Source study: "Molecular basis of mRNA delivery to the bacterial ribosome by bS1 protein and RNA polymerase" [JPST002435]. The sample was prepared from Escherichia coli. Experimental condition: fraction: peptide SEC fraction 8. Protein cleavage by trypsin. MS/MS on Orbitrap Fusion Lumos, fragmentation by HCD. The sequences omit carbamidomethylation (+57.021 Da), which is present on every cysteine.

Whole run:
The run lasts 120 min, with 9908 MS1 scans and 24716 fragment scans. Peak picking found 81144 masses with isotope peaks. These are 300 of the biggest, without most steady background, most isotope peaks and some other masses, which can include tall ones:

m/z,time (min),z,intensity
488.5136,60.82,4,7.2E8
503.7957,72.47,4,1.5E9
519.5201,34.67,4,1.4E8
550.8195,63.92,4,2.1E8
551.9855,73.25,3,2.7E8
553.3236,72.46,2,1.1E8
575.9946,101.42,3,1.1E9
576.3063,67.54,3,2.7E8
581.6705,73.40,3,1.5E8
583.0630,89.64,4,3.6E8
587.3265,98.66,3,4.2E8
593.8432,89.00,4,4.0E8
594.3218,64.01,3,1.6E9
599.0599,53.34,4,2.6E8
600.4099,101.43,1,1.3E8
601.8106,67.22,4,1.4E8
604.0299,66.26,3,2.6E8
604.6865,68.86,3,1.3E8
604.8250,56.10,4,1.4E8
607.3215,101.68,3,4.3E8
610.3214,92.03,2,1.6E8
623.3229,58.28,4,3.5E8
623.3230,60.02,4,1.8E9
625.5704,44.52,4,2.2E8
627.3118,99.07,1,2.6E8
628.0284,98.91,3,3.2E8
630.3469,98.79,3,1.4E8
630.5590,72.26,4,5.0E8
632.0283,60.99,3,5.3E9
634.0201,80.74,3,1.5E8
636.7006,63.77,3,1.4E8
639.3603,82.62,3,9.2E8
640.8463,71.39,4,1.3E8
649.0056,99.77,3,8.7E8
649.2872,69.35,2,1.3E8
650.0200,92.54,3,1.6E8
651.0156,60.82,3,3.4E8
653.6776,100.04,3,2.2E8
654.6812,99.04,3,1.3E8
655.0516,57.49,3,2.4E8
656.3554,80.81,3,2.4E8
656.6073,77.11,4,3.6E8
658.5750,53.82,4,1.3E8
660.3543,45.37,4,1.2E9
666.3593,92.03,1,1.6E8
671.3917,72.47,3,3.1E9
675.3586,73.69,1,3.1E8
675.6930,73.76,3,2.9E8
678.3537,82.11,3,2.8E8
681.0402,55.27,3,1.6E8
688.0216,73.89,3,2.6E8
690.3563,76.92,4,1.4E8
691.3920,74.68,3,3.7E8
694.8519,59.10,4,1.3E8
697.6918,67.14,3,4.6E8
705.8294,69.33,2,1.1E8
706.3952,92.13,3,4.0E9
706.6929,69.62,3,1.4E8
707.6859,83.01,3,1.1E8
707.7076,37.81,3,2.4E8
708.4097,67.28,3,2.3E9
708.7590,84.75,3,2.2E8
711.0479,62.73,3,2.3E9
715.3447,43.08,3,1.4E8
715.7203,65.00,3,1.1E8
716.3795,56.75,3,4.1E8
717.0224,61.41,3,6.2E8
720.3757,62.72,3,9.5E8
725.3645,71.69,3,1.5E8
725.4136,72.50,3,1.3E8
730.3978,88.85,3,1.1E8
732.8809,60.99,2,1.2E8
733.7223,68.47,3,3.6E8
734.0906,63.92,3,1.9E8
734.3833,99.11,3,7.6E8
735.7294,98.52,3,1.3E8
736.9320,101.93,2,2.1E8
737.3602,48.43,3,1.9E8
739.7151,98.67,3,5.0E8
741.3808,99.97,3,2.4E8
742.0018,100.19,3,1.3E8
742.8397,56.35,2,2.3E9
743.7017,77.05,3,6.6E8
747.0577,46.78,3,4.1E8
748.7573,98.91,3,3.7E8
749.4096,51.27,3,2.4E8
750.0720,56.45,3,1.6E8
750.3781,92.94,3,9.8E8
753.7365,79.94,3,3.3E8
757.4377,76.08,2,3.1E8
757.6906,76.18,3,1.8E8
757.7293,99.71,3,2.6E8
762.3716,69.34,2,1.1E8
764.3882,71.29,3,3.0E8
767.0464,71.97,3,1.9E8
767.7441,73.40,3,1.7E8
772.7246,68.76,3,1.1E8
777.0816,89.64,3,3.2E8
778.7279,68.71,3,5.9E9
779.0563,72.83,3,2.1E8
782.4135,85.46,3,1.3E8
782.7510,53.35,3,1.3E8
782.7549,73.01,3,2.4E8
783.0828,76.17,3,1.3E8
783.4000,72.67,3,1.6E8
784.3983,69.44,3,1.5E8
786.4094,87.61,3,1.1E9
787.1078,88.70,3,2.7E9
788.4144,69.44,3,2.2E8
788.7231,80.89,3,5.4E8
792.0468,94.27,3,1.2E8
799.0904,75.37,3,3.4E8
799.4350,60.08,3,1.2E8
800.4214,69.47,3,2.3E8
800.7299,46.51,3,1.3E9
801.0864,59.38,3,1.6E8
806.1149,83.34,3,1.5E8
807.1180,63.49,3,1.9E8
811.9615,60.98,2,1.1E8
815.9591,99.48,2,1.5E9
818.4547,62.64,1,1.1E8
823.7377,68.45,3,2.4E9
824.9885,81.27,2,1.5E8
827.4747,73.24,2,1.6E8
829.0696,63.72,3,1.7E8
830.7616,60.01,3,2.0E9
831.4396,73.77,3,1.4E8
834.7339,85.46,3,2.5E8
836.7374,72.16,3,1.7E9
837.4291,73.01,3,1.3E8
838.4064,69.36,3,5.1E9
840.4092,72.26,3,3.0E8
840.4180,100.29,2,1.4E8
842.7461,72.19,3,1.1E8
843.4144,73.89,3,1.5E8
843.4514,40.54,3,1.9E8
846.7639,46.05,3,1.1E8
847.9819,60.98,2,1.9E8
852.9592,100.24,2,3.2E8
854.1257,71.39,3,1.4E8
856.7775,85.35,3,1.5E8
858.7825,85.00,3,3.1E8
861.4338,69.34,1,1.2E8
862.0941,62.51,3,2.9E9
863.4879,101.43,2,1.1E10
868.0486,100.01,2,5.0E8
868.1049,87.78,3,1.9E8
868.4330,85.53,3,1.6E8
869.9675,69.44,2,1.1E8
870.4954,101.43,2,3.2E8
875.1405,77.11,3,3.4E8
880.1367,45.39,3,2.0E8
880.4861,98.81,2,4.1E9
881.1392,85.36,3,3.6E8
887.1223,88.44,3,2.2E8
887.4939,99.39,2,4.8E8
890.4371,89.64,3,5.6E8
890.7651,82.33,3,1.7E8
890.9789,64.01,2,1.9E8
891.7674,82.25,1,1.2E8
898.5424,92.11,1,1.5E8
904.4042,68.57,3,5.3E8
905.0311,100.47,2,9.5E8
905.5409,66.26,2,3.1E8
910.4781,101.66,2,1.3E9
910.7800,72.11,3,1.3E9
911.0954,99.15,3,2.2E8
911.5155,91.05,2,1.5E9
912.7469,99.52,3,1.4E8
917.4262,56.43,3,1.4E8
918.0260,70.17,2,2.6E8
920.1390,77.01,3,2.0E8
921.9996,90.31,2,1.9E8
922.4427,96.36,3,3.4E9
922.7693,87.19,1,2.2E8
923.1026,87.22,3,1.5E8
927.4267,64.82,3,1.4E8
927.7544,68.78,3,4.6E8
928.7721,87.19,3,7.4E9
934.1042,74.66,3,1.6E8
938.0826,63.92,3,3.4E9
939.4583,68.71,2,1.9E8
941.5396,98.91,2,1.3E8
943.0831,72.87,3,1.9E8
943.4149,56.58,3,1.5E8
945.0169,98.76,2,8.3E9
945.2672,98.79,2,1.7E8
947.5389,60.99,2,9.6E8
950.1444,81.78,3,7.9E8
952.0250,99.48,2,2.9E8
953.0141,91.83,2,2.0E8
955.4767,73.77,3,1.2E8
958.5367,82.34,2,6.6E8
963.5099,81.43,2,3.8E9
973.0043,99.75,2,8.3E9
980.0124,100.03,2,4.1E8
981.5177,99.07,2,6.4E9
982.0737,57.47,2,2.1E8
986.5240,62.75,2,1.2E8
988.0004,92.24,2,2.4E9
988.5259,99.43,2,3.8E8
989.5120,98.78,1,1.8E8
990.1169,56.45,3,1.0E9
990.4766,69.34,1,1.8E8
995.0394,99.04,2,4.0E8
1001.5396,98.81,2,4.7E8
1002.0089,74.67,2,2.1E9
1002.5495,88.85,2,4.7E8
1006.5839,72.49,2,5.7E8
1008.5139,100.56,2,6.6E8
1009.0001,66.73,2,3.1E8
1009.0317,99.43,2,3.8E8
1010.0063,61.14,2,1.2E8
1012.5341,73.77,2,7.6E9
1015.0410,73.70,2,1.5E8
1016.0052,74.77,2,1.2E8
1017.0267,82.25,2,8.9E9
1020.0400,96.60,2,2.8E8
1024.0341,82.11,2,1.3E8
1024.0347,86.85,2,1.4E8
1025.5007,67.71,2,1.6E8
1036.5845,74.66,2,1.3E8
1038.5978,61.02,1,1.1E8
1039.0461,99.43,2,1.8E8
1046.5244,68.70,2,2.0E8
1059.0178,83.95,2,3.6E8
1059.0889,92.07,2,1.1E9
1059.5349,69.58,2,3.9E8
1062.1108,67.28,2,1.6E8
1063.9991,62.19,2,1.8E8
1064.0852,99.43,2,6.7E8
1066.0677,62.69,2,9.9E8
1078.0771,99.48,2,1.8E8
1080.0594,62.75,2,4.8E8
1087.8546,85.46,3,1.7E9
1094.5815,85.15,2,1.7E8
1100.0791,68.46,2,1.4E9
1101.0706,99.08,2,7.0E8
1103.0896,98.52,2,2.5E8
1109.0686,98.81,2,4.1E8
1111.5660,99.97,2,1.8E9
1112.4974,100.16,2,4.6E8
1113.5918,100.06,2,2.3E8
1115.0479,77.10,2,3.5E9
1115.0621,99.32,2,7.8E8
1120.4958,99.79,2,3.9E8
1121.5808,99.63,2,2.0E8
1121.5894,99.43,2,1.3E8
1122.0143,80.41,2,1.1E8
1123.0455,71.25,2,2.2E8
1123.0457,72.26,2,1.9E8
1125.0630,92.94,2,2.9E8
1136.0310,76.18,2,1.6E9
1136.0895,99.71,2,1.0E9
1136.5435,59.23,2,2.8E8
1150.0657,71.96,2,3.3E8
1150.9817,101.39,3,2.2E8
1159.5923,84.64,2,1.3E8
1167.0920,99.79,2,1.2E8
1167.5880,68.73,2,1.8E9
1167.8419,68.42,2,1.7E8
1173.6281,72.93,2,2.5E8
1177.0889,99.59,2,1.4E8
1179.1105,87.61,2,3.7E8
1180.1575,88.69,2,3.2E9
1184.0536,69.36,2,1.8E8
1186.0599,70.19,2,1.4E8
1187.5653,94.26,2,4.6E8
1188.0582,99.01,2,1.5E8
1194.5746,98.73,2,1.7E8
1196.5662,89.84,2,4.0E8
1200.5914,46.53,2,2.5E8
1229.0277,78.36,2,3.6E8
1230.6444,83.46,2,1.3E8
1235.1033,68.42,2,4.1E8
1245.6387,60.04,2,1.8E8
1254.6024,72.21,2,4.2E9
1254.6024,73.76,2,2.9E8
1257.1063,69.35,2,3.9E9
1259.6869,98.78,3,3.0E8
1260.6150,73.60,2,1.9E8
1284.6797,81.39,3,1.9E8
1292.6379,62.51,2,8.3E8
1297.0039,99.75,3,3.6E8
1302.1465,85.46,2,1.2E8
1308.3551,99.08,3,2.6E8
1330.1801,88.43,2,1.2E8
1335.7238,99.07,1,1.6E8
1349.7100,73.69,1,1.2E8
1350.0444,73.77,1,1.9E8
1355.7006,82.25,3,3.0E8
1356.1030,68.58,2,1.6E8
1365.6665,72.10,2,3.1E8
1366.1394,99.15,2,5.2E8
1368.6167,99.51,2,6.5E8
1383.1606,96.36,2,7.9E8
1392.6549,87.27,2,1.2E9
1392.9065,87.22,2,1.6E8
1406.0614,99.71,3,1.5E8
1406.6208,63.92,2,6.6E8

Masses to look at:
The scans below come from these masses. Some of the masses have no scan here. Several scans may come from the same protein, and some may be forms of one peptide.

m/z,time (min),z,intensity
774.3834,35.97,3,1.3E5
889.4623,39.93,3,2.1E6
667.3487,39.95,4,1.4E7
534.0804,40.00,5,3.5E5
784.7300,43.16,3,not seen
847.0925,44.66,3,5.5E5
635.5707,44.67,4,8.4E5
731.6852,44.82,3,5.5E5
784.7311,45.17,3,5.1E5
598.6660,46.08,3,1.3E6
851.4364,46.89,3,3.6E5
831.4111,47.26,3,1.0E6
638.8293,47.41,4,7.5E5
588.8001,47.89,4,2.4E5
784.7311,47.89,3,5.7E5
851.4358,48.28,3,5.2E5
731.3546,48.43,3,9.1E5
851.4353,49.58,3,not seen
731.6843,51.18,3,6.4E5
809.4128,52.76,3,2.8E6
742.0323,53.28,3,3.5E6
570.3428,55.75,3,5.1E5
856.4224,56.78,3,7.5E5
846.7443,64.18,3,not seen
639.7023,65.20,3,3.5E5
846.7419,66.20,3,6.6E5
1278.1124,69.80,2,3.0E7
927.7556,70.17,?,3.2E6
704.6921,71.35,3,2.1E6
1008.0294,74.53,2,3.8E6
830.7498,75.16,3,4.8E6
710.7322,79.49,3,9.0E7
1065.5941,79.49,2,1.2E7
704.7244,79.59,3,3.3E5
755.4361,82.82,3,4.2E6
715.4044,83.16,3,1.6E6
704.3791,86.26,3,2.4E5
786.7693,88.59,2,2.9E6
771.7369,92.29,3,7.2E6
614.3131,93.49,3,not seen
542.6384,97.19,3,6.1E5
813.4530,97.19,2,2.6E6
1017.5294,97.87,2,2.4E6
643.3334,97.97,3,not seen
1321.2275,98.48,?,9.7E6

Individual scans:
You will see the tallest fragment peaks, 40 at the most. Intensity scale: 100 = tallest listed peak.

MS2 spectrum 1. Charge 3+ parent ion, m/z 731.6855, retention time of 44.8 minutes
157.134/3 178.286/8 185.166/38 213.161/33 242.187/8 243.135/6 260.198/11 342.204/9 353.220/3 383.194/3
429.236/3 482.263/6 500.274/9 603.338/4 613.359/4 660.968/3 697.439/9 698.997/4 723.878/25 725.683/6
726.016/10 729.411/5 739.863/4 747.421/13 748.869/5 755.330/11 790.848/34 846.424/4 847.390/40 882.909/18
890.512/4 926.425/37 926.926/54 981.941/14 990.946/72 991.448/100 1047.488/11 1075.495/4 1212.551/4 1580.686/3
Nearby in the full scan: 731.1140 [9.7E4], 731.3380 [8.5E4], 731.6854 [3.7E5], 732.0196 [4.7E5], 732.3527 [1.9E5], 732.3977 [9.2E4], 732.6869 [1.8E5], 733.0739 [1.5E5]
Rank 1: VLESAIAN(-nh3)AEHNDGADIDDLK
Estimated probability: 0.70
Peak identities:
185.166	a2
213.161	b2
242.187	y2-H2O
243.135	LE internal
260.198	y2
342.204	b3
429.236	b4
482.263	b5-H2O
500.274	b5
603.338	y5
613.359	b6
660.968	y19^3
725.683	p-H2O^3
726.016	p-NH3^3
755.330	y14^2
790.848	y15^2
846.424	y8
847.390	y16^2
882.909	y17^2
926.425	y18^2
926.926	y18^2 isotope
981.941	y19-H2O^2
990.946	y19^2
991.448	y19^2 isotope
1047.488	y20^2
1075.495	y10
1212.551	y11
1580.686	y15

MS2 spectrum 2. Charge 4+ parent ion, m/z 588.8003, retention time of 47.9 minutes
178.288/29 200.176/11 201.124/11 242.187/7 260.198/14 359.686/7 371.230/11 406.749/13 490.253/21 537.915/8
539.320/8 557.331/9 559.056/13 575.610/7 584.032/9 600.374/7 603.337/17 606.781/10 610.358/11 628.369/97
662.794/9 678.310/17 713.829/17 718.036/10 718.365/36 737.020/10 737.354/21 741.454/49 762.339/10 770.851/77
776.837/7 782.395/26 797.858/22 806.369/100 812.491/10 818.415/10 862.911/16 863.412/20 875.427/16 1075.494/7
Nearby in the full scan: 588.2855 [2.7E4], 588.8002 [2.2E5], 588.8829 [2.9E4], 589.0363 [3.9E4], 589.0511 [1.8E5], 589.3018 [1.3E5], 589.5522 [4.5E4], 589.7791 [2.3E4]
Rank 1: KVLESAIANAE(me)HNDGADIDDLK
Estimated probability: 0.90
Peak identities:
200.176	a2
242.187	y2-H2O
260.198	y2
359.686	y6^2
371.230	b7^2
406.749	b8^2
490.253	y4
537.915	y15^3
539.320	b5-H2O
557.331	b5
575.610	y16^3
600.374	a6
603.337	y5
606.781	y11^2
610.358	b6-H2O
628.369	b6
678.310	y12^2
713.829	y13^2
718.365	y6
741.454	b7
762.339	y14-NH3^2
770.851	y14^2
782.395	b15^2
797.858	y15-NH3^2
806.369	y15^2
812.491	b8
862.911	y16^2
863.412	y16^2 isotope
875.427	b17^2
1075.494	y10

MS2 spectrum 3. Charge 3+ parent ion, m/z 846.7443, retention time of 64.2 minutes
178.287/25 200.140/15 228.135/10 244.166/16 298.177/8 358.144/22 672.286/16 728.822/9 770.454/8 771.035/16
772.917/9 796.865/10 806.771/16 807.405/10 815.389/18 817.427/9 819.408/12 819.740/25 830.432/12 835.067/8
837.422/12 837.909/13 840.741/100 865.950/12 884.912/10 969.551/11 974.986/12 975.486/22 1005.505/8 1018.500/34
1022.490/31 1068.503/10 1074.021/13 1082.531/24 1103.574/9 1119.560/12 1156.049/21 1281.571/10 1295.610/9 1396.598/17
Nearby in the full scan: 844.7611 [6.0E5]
Rank 1: QVM(ox)QSW(diox)ADAEWFLNRPALAEK
Estimated probability: 0.40
Peak identities:
200.140	a2
228.135	b2
358.144	b3-NH3
771.035	y19^3
772.917	y13^2
830.432	y14^2
840.741	p-H2O^3
865.950	y15^2
974.986	y16^2
975.486	y16^2 isotope
1018.500	y17^2
1074.021	y18-NH3^2
1082.531	y18^2
1156.049	y19^2

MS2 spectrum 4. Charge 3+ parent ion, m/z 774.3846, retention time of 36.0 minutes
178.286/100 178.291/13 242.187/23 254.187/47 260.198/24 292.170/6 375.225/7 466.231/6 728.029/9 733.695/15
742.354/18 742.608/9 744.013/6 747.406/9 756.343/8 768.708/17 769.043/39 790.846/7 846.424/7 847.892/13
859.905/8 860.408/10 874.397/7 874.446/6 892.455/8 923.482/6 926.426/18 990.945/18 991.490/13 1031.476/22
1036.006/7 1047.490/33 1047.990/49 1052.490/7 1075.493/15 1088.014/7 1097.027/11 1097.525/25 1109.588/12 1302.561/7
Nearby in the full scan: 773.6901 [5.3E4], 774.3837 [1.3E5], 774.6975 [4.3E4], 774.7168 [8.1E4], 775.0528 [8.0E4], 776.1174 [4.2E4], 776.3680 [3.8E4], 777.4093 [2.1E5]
Compared with scan 2, this peptide measures about 31.04 Da lighter. Shared peaks include that scan's y2 and y10. Shifted by that mass, divided by the ion's charge: that scan's b17^2 to 859.905, y15^2 to 790.846.
Rank 1: KVLESAIAN(-nh3)AEHNDGADIDDLK
Estimated probability: 0.70
Peak identities:
242.187	y2-H2O
260.198	y2
375.225	y3
768.708	p-NH3^3
769.043	p-NH3^3 isotope
790.846	y15^2
846.424	y8
859.905	b17^2
860.408	b17^2 isotope
874.397	y17-NH3^2
926.426	y18^2
990.945	y19^2
1031.476	b20^2
1047.490	y20^2
1047.990	y20^2 isotope
1075.493	y10
1088.014	b21^2
1097.027	y21^2
1097.525	y21^2 isotope
1109.588	b11

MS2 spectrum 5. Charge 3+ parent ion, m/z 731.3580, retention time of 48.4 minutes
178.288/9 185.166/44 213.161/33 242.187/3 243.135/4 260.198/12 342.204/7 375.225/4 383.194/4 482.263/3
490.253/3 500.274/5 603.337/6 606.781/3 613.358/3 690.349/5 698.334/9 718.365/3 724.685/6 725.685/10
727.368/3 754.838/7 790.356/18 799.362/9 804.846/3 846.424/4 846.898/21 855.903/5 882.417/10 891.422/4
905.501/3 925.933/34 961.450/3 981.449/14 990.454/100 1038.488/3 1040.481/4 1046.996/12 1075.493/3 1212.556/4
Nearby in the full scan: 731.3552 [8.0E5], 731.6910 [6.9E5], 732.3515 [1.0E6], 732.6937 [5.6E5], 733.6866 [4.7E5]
Against scan 2, this peptide measures about 160.12 Da lighter. The peaks in common include scan 2's y2, y4, y5, y6, y10 and y11^2.
Rank 1: VLESAIANAE(-h2o)HNDGADIDDLK
Estimated probability: 0.85
Peak identities:
185.166	a2
213.161	b2
242.187	y2-H2O
243.135	LE internal
260.198	y2
342.204	b3
375.225	y3
482.263	b5-H2O
490.253	y4
500.274	b5
603.337	y5
606.781	y11^2
613.358	b6
698.334	y20^3
718.365	y6
725.685	p-NH3^3
754.838	y14^2
790.356	y15^2
846.424	y8
846.898	y16^2
882.417	y17^2
925.933	y18^2
961.450	y9
981.449	y19-H2O^2
990.454	y19^2
1038.488	y20-NH3^2
1046.996	y20^2
1075.493	y10
1212.556	y11

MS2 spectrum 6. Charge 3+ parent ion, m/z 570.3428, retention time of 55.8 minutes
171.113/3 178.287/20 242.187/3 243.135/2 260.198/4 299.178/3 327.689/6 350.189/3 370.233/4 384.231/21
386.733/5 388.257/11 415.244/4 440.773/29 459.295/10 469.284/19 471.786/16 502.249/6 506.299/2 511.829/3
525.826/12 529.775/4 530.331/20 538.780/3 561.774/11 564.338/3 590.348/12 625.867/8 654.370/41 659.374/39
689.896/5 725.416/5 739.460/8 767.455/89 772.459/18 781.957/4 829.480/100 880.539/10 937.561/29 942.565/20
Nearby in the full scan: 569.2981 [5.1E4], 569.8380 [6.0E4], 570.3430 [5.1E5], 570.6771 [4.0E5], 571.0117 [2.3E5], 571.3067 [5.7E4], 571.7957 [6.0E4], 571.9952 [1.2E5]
Rank 1: RGAVVGGGLLGLEAAGALK
Estimated probability: 0.99
Peak identities:
171.113	AV internal
242.187	y2-H2O
243.135	LE internal
260.198	y2
299.178	b7^2
327.689	b8^2
386.733	y8^2
388.257	y4
415.244	y9^2
440.773	b10^2
459.295	y5
469.284	b11^2
471.786	y10^2
525.826	b12^2
530.331	y6
564.338	p-H2O^3
590.348	b13^2
625.867	b14^2
654.370	b8
659.374	y7
689.896	b16^2
725.416	b17^2
739.460	a9
767.455	b9
772.459	y8
781.957	b18^2
829.480	y9
880.539	b10
937.561	b11
942.565	y10

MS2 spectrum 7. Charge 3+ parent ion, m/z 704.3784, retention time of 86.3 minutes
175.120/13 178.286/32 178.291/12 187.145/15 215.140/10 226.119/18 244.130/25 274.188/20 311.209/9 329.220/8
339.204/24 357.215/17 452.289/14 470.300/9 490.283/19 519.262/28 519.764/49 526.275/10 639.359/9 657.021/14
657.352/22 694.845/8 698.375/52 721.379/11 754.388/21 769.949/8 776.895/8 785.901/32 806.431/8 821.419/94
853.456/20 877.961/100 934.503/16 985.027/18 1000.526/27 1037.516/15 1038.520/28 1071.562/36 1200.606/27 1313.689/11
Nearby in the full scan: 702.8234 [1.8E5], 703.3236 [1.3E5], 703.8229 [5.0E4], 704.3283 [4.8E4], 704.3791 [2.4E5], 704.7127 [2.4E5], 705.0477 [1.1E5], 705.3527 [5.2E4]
Rank 1: AATILAEQLEAFVDLHDVR
Estimated probability: 0.75
Peak identities:
175.120	y1
187.145	TI-CO internal
215.140	TI internal
226.119	b3-H2O
244.130	b3
274.188	y2
329.220	a4
339.204	b4-H2O
357.215	b4
452.289	b5-H2O
470.300	b5
526.275	y4
639.359	y5
657.021	y17^3
657.352	y11^2
698.375	p-H2O^3
721.379	y12^2
754.388	y6
776.895	y13-H2O^2
785.901	y13^2
821.419	y14^2
853.456	y7
877.961	y15^2
934.503	y16^2
985.027	y17^2
1000.526	y8
1071.562	y9
1200.606	y10
1313.689	y11

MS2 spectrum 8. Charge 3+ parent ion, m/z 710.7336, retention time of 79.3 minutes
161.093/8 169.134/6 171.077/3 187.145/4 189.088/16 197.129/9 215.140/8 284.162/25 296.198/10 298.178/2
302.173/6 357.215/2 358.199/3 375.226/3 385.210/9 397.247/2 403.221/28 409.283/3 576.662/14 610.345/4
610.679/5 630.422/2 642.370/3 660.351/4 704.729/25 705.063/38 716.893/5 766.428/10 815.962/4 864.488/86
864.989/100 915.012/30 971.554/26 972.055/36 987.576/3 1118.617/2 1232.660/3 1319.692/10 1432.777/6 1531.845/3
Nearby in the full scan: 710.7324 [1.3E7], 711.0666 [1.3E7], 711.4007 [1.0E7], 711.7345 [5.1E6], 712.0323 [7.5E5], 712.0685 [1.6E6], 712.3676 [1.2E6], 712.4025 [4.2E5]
Rank 1: STLTPVVISNMDEIKELIK
Estimated probability: 0.99
Peak identities:
161.093	a2
169.134	PV-CO internal
171.077	b2-H2O
187.145	y3^2
189.088	b2
197.129	PV internal
215.140	TL internal
284.162	b3-H2O
296.198	PVV internal
298.178	TPV internal
302.173	b3
375.226	a4
385.210	b4-H2O
397.247	TPVV internal
403.221	b4
409.283	PVVI internal
610.345	y16^3
610.679	y16^3 isotope
630.422	y5
660.351	y11^2
704.729	p-H2O^3
705.063	p-NH3^3
716.893	y12^2
766.428	y13^2
815.962	y14^2
864.488	y15^2
864.989	y15^2 isotope
915.012	y16^2
971.554	y17^2
972.055	y17^2 isotope
987.576	y8
1118.617	y9
1232.660	y10
1319.692	y11
1432.777	y12
1531.845	y13

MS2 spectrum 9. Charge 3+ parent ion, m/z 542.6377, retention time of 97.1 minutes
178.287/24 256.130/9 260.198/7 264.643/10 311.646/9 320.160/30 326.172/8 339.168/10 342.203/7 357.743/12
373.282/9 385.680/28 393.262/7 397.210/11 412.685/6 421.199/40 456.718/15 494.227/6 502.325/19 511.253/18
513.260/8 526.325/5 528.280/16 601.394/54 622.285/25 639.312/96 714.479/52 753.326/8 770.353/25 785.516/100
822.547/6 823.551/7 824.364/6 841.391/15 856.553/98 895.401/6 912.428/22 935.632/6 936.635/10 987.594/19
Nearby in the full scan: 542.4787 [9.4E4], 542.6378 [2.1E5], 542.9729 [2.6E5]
Rank 1: PLDANQMAALVELLK
Estimated probability: 0.99
Peak identities:
260.198	y2
326.172	b3
342.203	LVE internal
357.743	y6^2
373.282	y3
393.262	y7^2
397.210	b4
494.227	b5-NH3
502.325	y4
511.253	b5
601.394	y5
622.285	b6-NH3
639.312	b6
714.479	y6
753.326	b7-NH3
770.353	b7
785.516	y7
824.364	b8-NH3
841.391	b8
856.553	y8
895.401	b9-NH3
912.428	b9
987.594	y9

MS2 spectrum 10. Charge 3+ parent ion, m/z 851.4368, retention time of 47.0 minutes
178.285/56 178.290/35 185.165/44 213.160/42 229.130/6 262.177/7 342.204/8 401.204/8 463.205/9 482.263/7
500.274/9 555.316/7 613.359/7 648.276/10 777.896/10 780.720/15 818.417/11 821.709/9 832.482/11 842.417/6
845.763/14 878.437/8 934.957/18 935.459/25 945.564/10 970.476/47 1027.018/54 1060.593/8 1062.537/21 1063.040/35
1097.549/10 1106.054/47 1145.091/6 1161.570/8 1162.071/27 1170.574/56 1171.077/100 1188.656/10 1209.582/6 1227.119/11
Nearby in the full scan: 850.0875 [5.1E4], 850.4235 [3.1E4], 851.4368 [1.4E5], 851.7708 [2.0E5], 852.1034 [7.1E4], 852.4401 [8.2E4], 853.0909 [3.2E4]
Rank 1: VLESAIANAEHNDGADID(me)DLKVTK
Estimated probability: 0.35
Competing matches: VLESAIANAEHNDGADIDD(me)LKVTK (confidence 0.35); VLESAIANAEHNDGADIDDLK(me)VTK (confidence 0.10); VLESAIANAEHNDGADIDDLKVTK(me) (confidence 0.10)
The peaks do not settle the modification site.
Peak identities for the leading candidate:
185.165	a2
213.160	b2
342.204	b3
401.204	LESA internal
482.263	b5-H2O
500.274	b5
613.359	b6
777.896	y14^2
780.720	y22^3
818.417	y23^3
832.482	y7
842.417	y15^2
845.763	p-NH3^3
934.957	y17^2
935.459	y17^2 isotope
945.564	y8
970.476	y18^2
1027.018	y19^2
1060.593	y9
1062.537	y20^2
1063.040	y20^2 isotope
1097.549	y21-NH3^2
1106.054	y21^2
1161.570	y22-H2O^2
1162.071	y22-NH3^2
1170.574	y22^2
1171.077	y22^2 isotope
1188.656	y11
1227.119	y23^2

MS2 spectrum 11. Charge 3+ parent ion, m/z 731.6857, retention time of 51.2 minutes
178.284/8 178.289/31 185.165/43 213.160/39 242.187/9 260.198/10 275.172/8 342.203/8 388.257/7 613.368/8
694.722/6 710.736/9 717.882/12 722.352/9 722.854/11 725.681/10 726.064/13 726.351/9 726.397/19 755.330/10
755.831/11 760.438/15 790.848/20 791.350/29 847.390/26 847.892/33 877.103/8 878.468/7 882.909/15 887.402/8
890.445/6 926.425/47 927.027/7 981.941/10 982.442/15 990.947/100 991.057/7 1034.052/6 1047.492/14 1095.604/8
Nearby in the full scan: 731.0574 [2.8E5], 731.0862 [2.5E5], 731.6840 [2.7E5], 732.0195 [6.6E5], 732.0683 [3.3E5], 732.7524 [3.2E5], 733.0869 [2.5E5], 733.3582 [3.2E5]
Rank 1: VLESAIAN(-nh3)AEHNDGADIDDLK
Estimated probability: 0.20
Competing matches: VLESAIANAEHN(-nh3)DGADIDDLK (confidence 0.15)
The peaks do not settle the modification site.
Peak identities for the leading candidate:
185.165	a2
213.160	b2
242.187	y2-H2O
260.198	y2
342.203	b3
725.681	p-H2O^3
755.330	y14^2
755.831	y14^2 isotope
790.848	y15^2
791.350	y15^2 isotope
847.390	y16^2
847.892	y16^2 isotope
882.909	y17^2
926.425	y18^2
981.941	y19-H2O^2
982.442	y19-NH3^2
990.947	y19^2
1047.492	y20^2

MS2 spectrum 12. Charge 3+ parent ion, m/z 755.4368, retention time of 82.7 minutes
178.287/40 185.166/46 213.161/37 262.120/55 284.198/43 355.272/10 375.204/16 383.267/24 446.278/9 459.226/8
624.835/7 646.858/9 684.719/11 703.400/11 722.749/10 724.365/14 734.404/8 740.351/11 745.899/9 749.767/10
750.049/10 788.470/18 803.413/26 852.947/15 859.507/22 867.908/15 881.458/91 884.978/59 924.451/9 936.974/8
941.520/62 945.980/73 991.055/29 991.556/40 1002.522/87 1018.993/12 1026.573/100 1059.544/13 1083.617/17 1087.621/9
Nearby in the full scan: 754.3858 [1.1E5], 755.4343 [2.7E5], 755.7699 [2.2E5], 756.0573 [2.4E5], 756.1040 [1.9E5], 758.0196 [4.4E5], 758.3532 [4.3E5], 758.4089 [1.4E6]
Rank 1: VLAVIGMLHDKDIAGTLAWLK
Estimated probability: 0.99
Peak identities:
185.166	a2
213.161	b2
284.198	b3
355.272	a4
383.267	b4
446.278	y3
646.858	b12^2
684.719	y19^3
703.400	b13^2
734.404	y13^2
749.767	p-NH3^3
788.470	y7
859.507	y8
884.978	y16^2
941.520	y17^2
991.055	y18^2
991.556	y18^2 isotope
1026.573	y19^2
1087.621	y10

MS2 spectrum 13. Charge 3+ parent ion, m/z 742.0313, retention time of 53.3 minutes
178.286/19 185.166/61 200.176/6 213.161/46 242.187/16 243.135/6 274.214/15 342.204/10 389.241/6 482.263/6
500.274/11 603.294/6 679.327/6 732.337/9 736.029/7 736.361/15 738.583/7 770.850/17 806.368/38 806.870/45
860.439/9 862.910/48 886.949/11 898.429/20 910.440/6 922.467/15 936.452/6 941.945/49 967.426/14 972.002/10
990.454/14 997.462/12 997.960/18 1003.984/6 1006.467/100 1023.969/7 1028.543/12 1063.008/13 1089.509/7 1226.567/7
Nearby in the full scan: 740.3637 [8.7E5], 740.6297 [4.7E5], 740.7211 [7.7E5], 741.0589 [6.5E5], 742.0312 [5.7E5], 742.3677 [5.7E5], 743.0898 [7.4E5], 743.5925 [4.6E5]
Rank 1: no confident match

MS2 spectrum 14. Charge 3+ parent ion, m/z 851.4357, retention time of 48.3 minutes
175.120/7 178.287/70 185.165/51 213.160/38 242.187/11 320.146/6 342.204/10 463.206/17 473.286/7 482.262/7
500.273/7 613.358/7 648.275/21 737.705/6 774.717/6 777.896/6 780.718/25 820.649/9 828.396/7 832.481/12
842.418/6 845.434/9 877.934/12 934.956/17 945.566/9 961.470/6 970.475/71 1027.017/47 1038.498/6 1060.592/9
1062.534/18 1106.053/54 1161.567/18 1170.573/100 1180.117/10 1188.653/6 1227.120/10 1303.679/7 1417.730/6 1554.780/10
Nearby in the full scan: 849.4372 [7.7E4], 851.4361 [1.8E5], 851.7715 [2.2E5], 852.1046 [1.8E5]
Rank 1: no peptide assigned

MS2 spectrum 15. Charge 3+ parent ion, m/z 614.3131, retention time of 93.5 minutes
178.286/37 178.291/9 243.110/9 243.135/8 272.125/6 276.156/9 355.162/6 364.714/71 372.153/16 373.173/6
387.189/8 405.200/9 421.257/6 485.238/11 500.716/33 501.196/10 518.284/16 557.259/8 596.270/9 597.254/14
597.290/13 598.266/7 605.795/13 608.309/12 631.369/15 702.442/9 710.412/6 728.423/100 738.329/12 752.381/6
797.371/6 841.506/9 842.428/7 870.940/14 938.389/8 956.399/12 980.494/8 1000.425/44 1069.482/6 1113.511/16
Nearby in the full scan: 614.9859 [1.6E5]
Rank 1: VGDTVIEFDLPLLEEK + an aluminium ion in place of three protons (+23.958 Da) (site open)
Estimated probability: 0.90
Peak identities:
243.135	LE internal
272.125	b3
276.156	y2
355.162	b4-H2O
364.714	y6^2
373.173	b4
387.189	y3-H2O
405.200	y3
421.257	y7^2
518.284	y4
608.309	p-H2O^3
631.369	y5
710.412	y6-H2O
728.423	y6
738.329	b7
841.506	y7
1000.425	b9
1113.511	b10

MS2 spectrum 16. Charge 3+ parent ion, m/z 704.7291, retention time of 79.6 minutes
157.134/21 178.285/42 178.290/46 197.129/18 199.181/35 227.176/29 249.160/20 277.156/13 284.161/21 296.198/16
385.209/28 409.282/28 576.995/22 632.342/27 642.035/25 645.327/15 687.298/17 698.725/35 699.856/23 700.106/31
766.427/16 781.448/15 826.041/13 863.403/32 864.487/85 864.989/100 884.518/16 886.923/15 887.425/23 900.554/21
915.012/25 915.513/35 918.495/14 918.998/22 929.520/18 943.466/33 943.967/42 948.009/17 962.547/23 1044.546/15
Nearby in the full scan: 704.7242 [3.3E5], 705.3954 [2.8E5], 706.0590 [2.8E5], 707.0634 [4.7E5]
Rank 1: S(-h2o)TLTPVVISNMDEIKELIK
Estimated probability: 0.15
Competing matches: ST(-h2o)LTPVVISNMDEIKELIK (confidence 0.15); STLT(-h2o)PVVISNMDEIKELIK (confidence 0.10)
The peaks do not settle the modification site.
Peak identities for the leading candidate:
284.161	b3
296.198	PVV internal
385.209	b4
409.282	PVVI internal
698.725	p-H2O^3
766.427	y13^2
864.487	y15^2
864.989	y15^2 isotope
915.012	y16^2
915.513	y16^2 isotope
962.547	y17-H2O^2

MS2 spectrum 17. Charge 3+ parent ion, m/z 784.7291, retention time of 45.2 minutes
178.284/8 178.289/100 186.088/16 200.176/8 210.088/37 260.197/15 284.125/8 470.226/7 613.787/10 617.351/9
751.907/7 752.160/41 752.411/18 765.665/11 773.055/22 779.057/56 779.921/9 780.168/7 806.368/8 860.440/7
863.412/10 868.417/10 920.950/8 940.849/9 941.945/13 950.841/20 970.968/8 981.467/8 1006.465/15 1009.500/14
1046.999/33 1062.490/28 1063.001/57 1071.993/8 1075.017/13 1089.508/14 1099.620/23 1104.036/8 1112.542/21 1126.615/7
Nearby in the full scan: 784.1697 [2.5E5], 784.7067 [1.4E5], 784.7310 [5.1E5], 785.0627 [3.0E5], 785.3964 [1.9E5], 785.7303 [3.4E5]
Rank 1: not identified

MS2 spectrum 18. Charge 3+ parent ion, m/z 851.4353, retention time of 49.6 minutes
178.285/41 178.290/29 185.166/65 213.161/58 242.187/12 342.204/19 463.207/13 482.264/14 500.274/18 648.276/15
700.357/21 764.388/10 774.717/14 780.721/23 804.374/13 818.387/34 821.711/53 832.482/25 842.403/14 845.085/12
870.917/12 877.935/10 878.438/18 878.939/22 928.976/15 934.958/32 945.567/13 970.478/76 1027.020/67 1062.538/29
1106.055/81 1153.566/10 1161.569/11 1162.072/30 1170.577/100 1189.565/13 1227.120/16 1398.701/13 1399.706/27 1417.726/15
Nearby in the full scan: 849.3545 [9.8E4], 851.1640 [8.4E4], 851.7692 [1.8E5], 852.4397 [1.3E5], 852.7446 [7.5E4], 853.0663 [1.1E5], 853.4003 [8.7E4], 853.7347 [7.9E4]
Rank 1: not identified

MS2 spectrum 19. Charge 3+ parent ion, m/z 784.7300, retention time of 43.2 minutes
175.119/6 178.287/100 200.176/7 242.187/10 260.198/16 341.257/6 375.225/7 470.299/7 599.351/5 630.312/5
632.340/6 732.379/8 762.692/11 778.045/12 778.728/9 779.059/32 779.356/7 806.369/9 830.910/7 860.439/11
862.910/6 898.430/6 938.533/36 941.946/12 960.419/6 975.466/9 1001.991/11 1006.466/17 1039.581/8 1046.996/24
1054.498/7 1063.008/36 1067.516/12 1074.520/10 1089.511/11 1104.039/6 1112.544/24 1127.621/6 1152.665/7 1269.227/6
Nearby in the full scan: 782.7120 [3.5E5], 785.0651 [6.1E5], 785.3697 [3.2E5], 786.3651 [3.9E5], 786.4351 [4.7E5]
Rank 1: no reliable match

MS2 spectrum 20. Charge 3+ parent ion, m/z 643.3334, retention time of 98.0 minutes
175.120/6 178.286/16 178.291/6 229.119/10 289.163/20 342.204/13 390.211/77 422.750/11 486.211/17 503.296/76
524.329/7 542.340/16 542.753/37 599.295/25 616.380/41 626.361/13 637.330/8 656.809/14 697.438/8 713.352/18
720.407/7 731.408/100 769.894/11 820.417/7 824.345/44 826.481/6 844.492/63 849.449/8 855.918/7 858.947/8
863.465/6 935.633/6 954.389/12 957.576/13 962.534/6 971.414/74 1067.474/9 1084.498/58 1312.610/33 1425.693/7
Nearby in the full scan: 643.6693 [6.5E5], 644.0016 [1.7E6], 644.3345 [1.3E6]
Rank 1: NPPAGEEEFLLDLLTNR
Estimated probability: 0.95
Peak identities:
175.120	y1
229.119	LD internal
289.163	y2
342.204	LLD internal
390.211	y3
422.750	y7^2
503.296	y4
616.380	y5
637.330	p-H2O^3
731.408	y6
824.345	b8
826.481	y7-H2O
844.492	y7
858.947	y15^2
954.389	b9-NH3
957.576	y8
971.414	b9
1067.474	b10-NH3
1084.498	b10
1312.610	b12
1425.693	b13

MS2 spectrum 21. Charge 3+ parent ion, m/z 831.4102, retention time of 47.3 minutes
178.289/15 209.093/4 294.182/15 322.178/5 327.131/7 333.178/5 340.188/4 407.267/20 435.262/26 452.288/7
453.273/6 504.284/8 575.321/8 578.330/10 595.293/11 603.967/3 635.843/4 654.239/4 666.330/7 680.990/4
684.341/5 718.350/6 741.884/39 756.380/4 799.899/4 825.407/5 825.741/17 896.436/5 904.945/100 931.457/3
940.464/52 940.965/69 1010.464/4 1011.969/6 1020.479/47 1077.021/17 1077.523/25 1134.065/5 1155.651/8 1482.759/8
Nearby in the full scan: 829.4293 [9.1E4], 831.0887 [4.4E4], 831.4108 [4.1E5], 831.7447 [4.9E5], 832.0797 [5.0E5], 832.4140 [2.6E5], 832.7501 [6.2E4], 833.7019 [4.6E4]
Rank 1: EPILCAPNDPDDARPLSAVQGEK
Estimated probability: 0.90
Peak identities:
209.093	b2-H2O
322.178	b3-H2O
327.131	PND internal
333.178	y3
340.188	b3
435.262	b4-H2O
453.273	b4
578.330	y11^2
595.293	b5-H2O
635.843	y12^2
654.239	PNDPDD internal
666.330	b6-H2O
684.341	b6
718.350	y20^3
741.884	y14^2
825.407	p-H2O^3
825.741	p-NH3^3
896.436	y17-NH3^2
904.945	y17^2
940.464	y18^2
940.965	y18^2 isotope
1010.464	b9
1011.969	y19-NH3^2
1020.479	y19^2
1077.021	y20^2
1077.523	y20^2 isotope
1155.651	y11
1482.759	y14

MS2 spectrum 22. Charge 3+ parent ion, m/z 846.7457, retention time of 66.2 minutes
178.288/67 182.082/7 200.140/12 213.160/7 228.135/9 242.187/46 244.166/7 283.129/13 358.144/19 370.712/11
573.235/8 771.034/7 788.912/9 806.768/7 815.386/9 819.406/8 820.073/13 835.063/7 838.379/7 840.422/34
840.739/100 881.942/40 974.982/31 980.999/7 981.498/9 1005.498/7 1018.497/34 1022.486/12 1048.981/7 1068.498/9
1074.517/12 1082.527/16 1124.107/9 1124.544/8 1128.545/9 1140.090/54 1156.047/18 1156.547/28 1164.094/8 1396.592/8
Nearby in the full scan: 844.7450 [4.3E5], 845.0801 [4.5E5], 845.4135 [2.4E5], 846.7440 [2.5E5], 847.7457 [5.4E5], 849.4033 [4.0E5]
Rank 1: QVM(ox)QSWADAEW(diox)FLNRPALAEK
Estimated probability: 0.30
Peak identities:
200.140	a2
228.135	b2
358.144	b3-NH3
573.235	b5-NH3
771.034	y19^3
788.912	y13^2
840.739	p-H2O^3
881.942	y15^2
974.982	y16^2
1018.497	y17^2
1082.527	y18^2
1156.047	y19^2
1156.547	y19^2 isotope

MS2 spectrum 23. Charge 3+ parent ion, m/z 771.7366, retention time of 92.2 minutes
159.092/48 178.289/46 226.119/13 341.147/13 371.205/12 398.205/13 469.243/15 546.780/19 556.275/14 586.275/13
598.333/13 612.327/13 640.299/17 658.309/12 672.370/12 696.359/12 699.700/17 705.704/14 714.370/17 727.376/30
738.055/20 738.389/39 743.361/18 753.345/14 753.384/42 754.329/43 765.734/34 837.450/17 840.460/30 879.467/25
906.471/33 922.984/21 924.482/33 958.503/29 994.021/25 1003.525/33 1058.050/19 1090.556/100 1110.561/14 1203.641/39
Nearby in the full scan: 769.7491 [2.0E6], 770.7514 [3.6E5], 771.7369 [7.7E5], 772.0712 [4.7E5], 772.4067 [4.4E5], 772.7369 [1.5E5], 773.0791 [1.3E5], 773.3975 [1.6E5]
Rank 1: TPQAASPLASWLSYLENLHSK
Estimated probability: 0.98
Peak identities:
159.092	immonium W
226.119	PQ internal
371.205	y3
398.205	b4
469.243	b5
556.275	b6
598.333	y5
705.704	y19^3
727.376	y6
738.055	y20^3
738.389	y20^3 isotope
765.734	p-H2O^3
837.450	b9
840.460	y7
879.467	y15^2
906.471	b10-H2O
922.984	y16^2
924.482	b10
958.503	y17^2
994.021	y18^2
1003.525	y8
1058.050	y19^2
1090.556	y9
1110.561	b11
1203.641	y10

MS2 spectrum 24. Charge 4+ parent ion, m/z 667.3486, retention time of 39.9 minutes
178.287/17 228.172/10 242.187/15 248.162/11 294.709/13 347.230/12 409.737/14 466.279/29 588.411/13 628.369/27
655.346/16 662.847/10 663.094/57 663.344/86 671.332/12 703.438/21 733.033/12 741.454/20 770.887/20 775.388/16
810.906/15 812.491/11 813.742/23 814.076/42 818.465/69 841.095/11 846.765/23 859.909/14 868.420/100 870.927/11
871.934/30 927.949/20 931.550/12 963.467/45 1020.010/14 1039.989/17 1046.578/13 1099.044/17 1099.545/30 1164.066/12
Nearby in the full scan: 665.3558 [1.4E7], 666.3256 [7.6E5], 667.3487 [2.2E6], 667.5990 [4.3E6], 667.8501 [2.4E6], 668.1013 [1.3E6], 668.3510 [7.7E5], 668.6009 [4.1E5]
Compared with scan 2, the neutral mass is about 314.19 Da heavier. Shared peaks include scan 2's b6, b7 and b8. Shifted by that mass, divided by the ion's charge: scan 2's y13^2 to 870.927 (y16^2 here), y14^2 to 927.949 (y17^2 here), y15^2 to 963.467 (y18^2 here), y16^2 to 1020.010 (y19^2 here).
Rank 1: KVLESAIANAEHNDGADIDDLKVTK
Estimated probability: 0.99
Peak identities:
228.172	b2
242.187	LK internal
248.162	y2
294.709	y5^2
347.230	y3
409.737	y7^2
466.279	y8^2
588.411	y5
628.369	b6
662.847	p-H2O^4
663.094	p-NH3^4
663.344	p-NH3^4 isotope
703.438	y6
733.033	y21^3
741.454	b7
770.887	y14^2
775.388	b15^2
810.906	b16^2
812.491	b8
813.742	y23^3
814.076	y23^3 isotope
818.465	y7
846.765	y24^3
859.909	b17-NH3^2
868.420	b17^2
870.927	y16^2
927.949	y17^2
931.550	y8
963.467	y18^2
1020.010	y19^2
1039.989	b20^2
1046.578	y9
1099.044	y21^2
1099.545	y21^2 isotope

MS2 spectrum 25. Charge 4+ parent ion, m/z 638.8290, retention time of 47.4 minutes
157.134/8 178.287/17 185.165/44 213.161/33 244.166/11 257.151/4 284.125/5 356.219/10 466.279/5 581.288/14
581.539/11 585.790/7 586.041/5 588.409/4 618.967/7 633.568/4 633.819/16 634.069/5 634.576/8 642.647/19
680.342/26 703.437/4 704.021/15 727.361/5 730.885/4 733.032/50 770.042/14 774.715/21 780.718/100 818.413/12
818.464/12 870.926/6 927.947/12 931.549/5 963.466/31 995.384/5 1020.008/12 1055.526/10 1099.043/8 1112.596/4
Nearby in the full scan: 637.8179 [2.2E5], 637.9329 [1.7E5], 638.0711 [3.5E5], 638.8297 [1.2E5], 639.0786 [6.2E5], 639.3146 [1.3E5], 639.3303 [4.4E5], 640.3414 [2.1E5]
Compared with scan 24, this peptide measures about 114.08 Da lighter. The peaks in common include scan 24's y8, y8^2, y16^2, y17^2, y18^2, y19^2, y21^2 and y21^3.
Rank 1: VLE(me)SAIANAEHNDGADIDDLKVTK
Estimated probability: 0.90
Peak identities:
185.165	a2
213.161	b2
257.151	LE(me) internal
356.219	b3
466.279	y8^2
585.790	y22^4
586.041	y22^4 isotope
588.409	y5
618.967	y17^3
634.576	p-NH3^4
642.647	y18^3
680.342	y19^3
703.437	y6
704.021	y20^3
733.032	y21^3
780.718	y22^3
818.413	y23^3
818.464	y7
870.926	y16^2
927.947	y17^2
931.549	y8
963.466	y18^2
1020.008	y19^2
1055.526	y20^2
1099.043	y21^2

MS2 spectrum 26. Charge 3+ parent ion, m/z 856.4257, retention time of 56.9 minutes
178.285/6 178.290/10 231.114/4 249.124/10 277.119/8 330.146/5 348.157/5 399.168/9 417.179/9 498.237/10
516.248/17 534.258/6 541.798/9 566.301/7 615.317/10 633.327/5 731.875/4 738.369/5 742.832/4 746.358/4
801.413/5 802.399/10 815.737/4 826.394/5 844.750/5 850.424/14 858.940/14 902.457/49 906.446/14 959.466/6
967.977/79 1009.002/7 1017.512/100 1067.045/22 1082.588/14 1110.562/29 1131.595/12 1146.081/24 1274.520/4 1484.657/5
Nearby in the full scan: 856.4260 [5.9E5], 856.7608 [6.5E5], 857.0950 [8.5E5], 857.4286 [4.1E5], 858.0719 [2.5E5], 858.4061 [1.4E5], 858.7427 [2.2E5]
Rank 1: EFASVVMSLQENTPKPQNASAYR
Estimated probability: 0.99
Peak identities:
249.124	a2
277.119	b2
330.146	b3-H2O
348.157	b3
417.179	b4-H2O
516.248	b5-H2O
534.258	b5
566.301	y10^2
615.317	b6-H2O
633.327	b6
738.369	y13^2
746.358	b7-H2O
802.399	y14^2
850.424	p-H2O^3
858.940	y15^2
902.457	y16^2
906.446	y8
959.466	y17-NH3^2
967.977	y17^2
1009.002	y18-NH3^2
1017.512	y18^2
1067.045	y19^2
1110.562	y20^2
1131.595	y10
1146.081	y21^2

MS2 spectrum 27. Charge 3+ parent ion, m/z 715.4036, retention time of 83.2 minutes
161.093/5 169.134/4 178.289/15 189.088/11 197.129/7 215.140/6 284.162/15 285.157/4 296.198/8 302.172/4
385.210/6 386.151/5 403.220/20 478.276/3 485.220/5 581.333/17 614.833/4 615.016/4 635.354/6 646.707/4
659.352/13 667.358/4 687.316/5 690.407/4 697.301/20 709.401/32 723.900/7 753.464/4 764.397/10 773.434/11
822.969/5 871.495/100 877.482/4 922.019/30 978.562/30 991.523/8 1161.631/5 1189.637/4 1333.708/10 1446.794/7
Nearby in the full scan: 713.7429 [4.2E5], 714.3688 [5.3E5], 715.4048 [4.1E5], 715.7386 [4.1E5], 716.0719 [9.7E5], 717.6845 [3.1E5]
Rank 1: STLTPVVISNMDE(me)IKELIK
Estimated probability: 0.15
Competing matches: STLTPVVISNMDEIKE(me)LIK (confidence 0.15); STLTPVVISNMD(me)EIKELIK (confidence 0.05)
The peaks do not settle the modification site.
Peak identities for the leading candidate:
161.093	a2
169.134	PV-CO internal
189.088	b2
197.129	PV internal
215.140	TL internal
284.162	b3-H2O
296.198	PVV internal
302.172	b3
385.210	b4-H2O
403.220	b4
581.333	b6-H2O
614.833	y10-H2O^2
615.016	y16^3
667.358	y11^2
709.401	p-H2O^3
723.900	y12^2
773.434	y13^2
822.969	y14^2
871.495	y15^2
922.019	y16^2
978.562	y17^2
1333.708	y11
1446.794	y12

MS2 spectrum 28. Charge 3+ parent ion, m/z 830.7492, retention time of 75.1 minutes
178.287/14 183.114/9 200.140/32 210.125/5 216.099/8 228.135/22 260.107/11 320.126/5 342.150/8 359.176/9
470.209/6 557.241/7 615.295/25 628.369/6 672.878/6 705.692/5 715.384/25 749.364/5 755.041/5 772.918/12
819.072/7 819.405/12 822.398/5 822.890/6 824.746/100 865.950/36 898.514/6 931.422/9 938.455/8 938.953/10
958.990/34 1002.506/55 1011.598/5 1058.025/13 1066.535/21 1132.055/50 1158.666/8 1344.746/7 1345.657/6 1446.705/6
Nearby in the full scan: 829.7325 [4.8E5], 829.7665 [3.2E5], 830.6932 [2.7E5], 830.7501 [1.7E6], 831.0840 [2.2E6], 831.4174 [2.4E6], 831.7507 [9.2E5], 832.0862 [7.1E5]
Rank 1: QVMQSWADAEWFLNRPALAEK
Estimated probability: 0.99
Peak identities:
200.140	a2
210.125	b2-H2O
216.099	QS internal
228.135	b2
260.107	MQ internal
342.150	b3-NH3
359.176	b3
470.209	b4-NH3
557.241	b5-NH3
628.369	y6
672.878	y11^2
755.041	y19^3
772.918	y13^2
824.746	p-H2O^3
865.950	y15^2
898.514	y8
958.990	y16^2
1002.506	y17^2
1011.598	y9
1058.025	y18-NH3^2
1066.535	y18^2
1132.055	y19^2
1158.666	y10
1344.746	y11

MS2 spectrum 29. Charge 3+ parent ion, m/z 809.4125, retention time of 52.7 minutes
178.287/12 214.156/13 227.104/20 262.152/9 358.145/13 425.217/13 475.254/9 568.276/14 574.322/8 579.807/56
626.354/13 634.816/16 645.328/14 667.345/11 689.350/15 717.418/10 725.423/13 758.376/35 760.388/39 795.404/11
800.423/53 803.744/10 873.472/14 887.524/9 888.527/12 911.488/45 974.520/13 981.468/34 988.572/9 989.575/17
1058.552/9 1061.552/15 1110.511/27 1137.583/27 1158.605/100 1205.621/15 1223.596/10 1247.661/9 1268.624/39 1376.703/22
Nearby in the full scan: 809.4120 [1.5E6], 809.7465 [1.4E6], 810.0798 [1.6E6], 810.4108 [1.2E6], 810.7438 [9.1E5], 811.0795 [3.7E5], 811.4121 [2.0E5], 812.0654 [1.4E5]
Rank 1: SEKPAIVGEPEMPSTIADVAQEK
Estimated probability: 0.99
Peak identities:
227.104	EP internal
358.145	PEM internal
475.254	y4
574.322	y5
579.807	y11^2
626.354	b6
634.816	b12^2
645.328	y12^2
689.350	y6
725.423	b7
758.376	y14^2
760.388	y7
803.744	p-NH3^3
873.472	y8
911.488	b9
974.520	y9
1061.552	y10
1137.583	b11
1158.605	y11
1268.624	b12

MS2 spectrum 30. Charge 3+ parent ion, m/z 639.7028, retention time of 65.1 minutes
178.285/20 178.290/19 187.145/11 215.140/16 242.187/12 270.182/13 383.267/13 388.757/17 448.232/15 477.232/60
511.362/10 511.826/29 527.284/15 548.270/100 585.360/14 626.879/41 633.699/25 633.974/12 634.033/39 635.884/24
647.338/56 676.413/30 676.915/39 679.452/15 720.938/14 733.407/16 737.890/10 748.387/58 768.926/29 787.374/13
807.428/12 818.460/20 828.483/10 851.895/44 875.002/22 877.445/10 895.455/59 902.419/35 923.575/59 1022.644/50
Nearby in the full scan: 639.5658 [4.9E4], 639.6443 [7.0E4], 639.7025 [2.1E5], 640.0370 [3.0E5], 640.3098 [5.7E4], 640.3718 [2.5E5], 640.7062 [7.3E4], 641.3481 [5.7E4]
Rank 1: LGVLKPAPFVFTVAGTN(deam)GK
Estimated probability: 0.90
Peak identities:
242.187	a3
270.182	b3
383.267	b4
388.757	b8^2
448.232	y9^2
477.232	y5
511.362	b5
511.826	b10^2
548.270	y6
585.360	b11^2
626.879	b12-H2O^2
633.699	p-H2O^3
634.033	p-NH3^3
635.884	b12^2
647.338	y7
676.413	b13-H2O^2
676.915	b13-H2O^2 isotope
679.452	b7
720.938	b14^2
748.387	y8
877.445	y9-H2O
895.455	y9
923.575	b9
1022.644	b10

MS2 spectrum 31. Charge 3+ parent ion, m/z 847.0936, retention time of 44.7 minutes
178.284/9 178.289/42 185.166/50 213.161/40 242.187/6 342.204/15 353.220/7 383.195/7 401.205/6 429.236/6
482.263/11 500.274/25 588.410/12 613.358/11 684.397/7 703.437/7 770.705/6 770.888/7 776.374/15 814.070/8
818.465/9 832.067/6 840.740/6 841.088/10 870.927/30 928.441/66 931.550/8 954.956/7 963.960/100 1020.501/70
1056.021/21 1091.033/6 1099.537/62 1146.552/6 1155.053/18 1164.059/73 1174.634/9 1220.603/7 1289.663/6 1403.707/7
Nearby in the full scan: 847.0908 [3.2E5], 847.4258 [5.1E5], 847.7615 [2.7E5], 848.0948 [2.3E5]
Relative to scan 25, this peptide measures about 13.03 Da lighter. The peaks in common include that scan's b2, y5, y6, y7, y8 and y16^2. Shifted by that mass, divided by the ion's charge: scan 25's y22^3 to 776.374, y23^3 to 814.070.
Rank 1: VLESAIAN(deam)AEHNDGADIDDLKVTK
Estimated probability: 0.99
Peak identities:
185.166	a2
213.161	b2
242.187	LK internal
342.204	b3
401.205	LESA internal
429.236	b4
482.263	b5-H2O
500.274	b5
588.410	y5
613.358	b6
684.397	b7
703.437	y6
770.888	y14^2
776.374	y22^3
814.070	y23^3
818.465	y7
841.088	p-H2O^3
870.927	y16^2
928.441	y17^2
931.550	y8
954.956	y18-H2O^2
963.960	y18^2
1020.501	y19^2
1056.021	y20^2
1091.033	y21-NH3^2
1099.537	y21^2
1146.552	b22^2
1155.053	y22-H2O^2
1164.059	y22^2
1174.634	y11
1220.603	y23^2
1289.663	y12
1403.707	y13

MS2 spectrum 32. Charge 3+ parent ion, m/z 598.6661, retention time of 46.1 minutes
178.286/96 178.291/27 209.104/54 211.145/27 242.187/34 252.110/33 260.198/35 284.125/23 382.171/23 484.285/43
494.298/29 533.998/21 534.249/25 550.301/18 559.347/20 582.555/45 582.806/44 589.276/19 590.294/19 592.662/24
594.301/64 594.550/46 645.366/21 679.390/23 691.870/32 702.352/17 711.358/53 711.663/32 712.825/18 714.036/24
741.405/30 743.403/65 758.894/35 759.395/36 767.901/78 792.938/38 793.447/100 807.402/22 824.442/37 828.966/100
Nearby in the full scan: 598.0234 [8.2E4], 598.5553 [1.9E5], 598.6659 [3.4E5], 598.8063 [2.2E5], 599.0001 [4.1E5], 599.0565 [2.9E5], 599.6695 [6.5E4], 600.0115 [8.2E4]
Rank 1: HADLLAADIDRETLIK
Estimated probability: 0.99
Peak identities:
209.104	b2
242.187	y2-H2O
260.198	y2
494.298	y8^2
550.301	b5
592.662	p-H2O^3
679.390	y12^2
702.352	b13-H2O^2
711.358	b13^2
758.894	b14-H2O^2
759.395	b14-H2O^2 isotope
767.901	b14^2
793.447	y14^2
807.402	b8
824.442	b15^2
828.966	y15^2

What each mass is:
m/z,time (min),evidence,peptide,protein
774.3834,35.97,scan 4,KVLESAIAN(-nh3)AEHNDGADIDDLK (uncertain),"rplV, if the peptide is right"
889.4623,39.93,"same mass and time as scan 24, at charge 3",KVLESAIANAEHNDGADIDDLKVTK,rplV
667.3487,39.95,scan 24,KVLESAIANAEHNDGADIDDLKVTK,rplV
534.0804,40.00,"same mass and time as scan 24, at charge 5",KVLESAIANAEHNDGADIDDLKVTK,rplV
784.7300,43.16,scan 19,unknown,-
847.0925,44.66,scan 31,VLESAIAN(deam)AEHNDGADIDDLKVTK,rplV
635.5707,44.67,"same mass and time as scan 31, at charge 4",VLESAIAN(deam)AEHNDGADIDDLKVTK,rplV
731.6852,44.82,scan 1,VLESAIAN(-nh3)AEHNDGADIDDLK (uncertain),"rplV, if the peptide is right"
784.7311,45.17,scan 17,unknown,-
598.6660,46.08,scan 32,HADLLAADIDRETLIK,nirB
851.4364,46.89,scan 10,VLESAIANAEHNDGADID(me)DLKVTK (site uncertain),rplV
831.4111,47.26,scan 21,EPILCAPNDPDDARPLSAVQGEK,acnB
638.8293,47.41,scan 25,VLE(me)SAIANAEHNDGADIDDLKVTK,rplV
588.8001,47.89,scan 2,KVLESAIANAE(me)HNDGADIDDLK,rplV
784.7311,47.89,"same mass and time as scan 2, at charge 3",KVLESAIANAE(me)HNDGADIDDLK,rplV
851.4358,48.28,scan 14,unknown,-
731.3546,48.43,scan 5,VLESAIANAE(-h2o)HNDGADIDDLK,rplV
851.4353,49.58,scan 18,unknown,-
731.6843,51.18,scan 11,VLESAIAN(-nh3)AEHNDGADIDDLK (only a guess),"rplV, if the peptide is right"
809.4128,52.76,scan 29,SEKPAIVGEPEMPSTIADVAQEK,folC
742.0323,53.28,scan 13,unknown,-
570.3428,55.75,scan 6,RGAVVGGGLLGLEAAGALK,nirB
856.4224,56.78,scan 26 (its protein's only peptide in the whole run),EFASVVMSLQENTPKPQNASAYR,rppH (rests on one peptide)
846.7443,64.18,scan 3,QVM(ox)QSW(diox)ADAEWFLNRPALAEK (only a guess),"acnB, if the peptide is right"
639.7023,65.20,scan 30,LGVLKPAPFVFTVAGTN(deam)GK,folC
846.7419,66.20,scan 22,QVM(ox)QSWADAEW(diox)FLNRPALAEK (only a guess),"acnB, if the peptide is right"
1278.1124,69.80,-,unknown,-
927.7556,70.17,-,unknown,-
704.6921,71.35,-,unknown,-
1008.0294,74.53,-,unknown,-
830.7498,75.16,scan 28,QVMQSWADAEWFLNRPALAEK,acnB
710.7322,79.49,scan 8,STLTPVVISNMDEIKELIK,crr
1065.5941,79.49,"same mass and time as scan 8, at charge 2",STLTPVVISNMDEIKELIK,crr
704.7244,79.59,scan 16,S(-h2o)TLTPVVISNMDEIKELIK (only a guess),"crr, if the peptide is right"
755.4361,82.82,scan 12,VLAVIGMLHDKDIAGTLAWLK,folC
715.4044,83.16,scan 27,STLTPVVISNMDE(me)IKELIK (only a guess),"crr, if the peptide is right"
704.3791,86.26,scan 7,AATILAEQLEAFVDLHDVR (uncertain),-
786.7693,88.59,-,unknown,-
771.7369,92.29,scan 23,TPQAASPLASWLSYLENLHSK,folC
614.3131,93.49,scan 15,"VGDTVIEFDLPLLEEK and an aluminium ion in place of three protons (+23.958 Da), position not fixed by the fragments",crr
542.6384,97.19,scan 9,PLDANQMAALVELLK,acnB
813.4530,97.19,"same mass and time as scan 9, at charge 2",PLDANQMAALVELLK,acnB
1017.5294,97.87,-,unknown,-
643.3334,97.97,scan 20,NPPAGEEEFLLDLLTNR,acnB
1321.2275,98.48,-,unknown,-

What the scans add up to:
- Scans 2, 5, 10, 24, 25 and 31: 4 peptides of Large ribosomal subunit protein uL22 (rplV, P61177). These scans cover residues 49-73 of its 110 residues. Scans 1, 4 and 11 may belong here too.
- Scans 6 and 32: 2 peptides of Nitrite reductase (NADH) large subunit (nirB, P08201). These scans cover residues 147-165 and 716-731 of its 847 residues.
- Scans 8 and 15: 2 peptides of PTS system glucose-specific EIIA component (crr, P69783). These scans cover residues 116-131 and 134-152 of its 169 residues. Scans 16 and 27 may belong here too.
- Scans 9, 20, 21 and 28: 4 peptides of Aconitate hydratase B (acnB, P36683). These scans cover residues 21-52, 145-165 and 679-701 of its 865 residues. Scans 3 and 22 may belong here too.
- Scans 12, 23, 29 and 30: 4 peptides of Dihydrofolate synthase/folylpolyglutamate synthase (folC, P08192). These scans cover residues 6-26, 42-60, 194-216 and 326-346 of its 422 residues.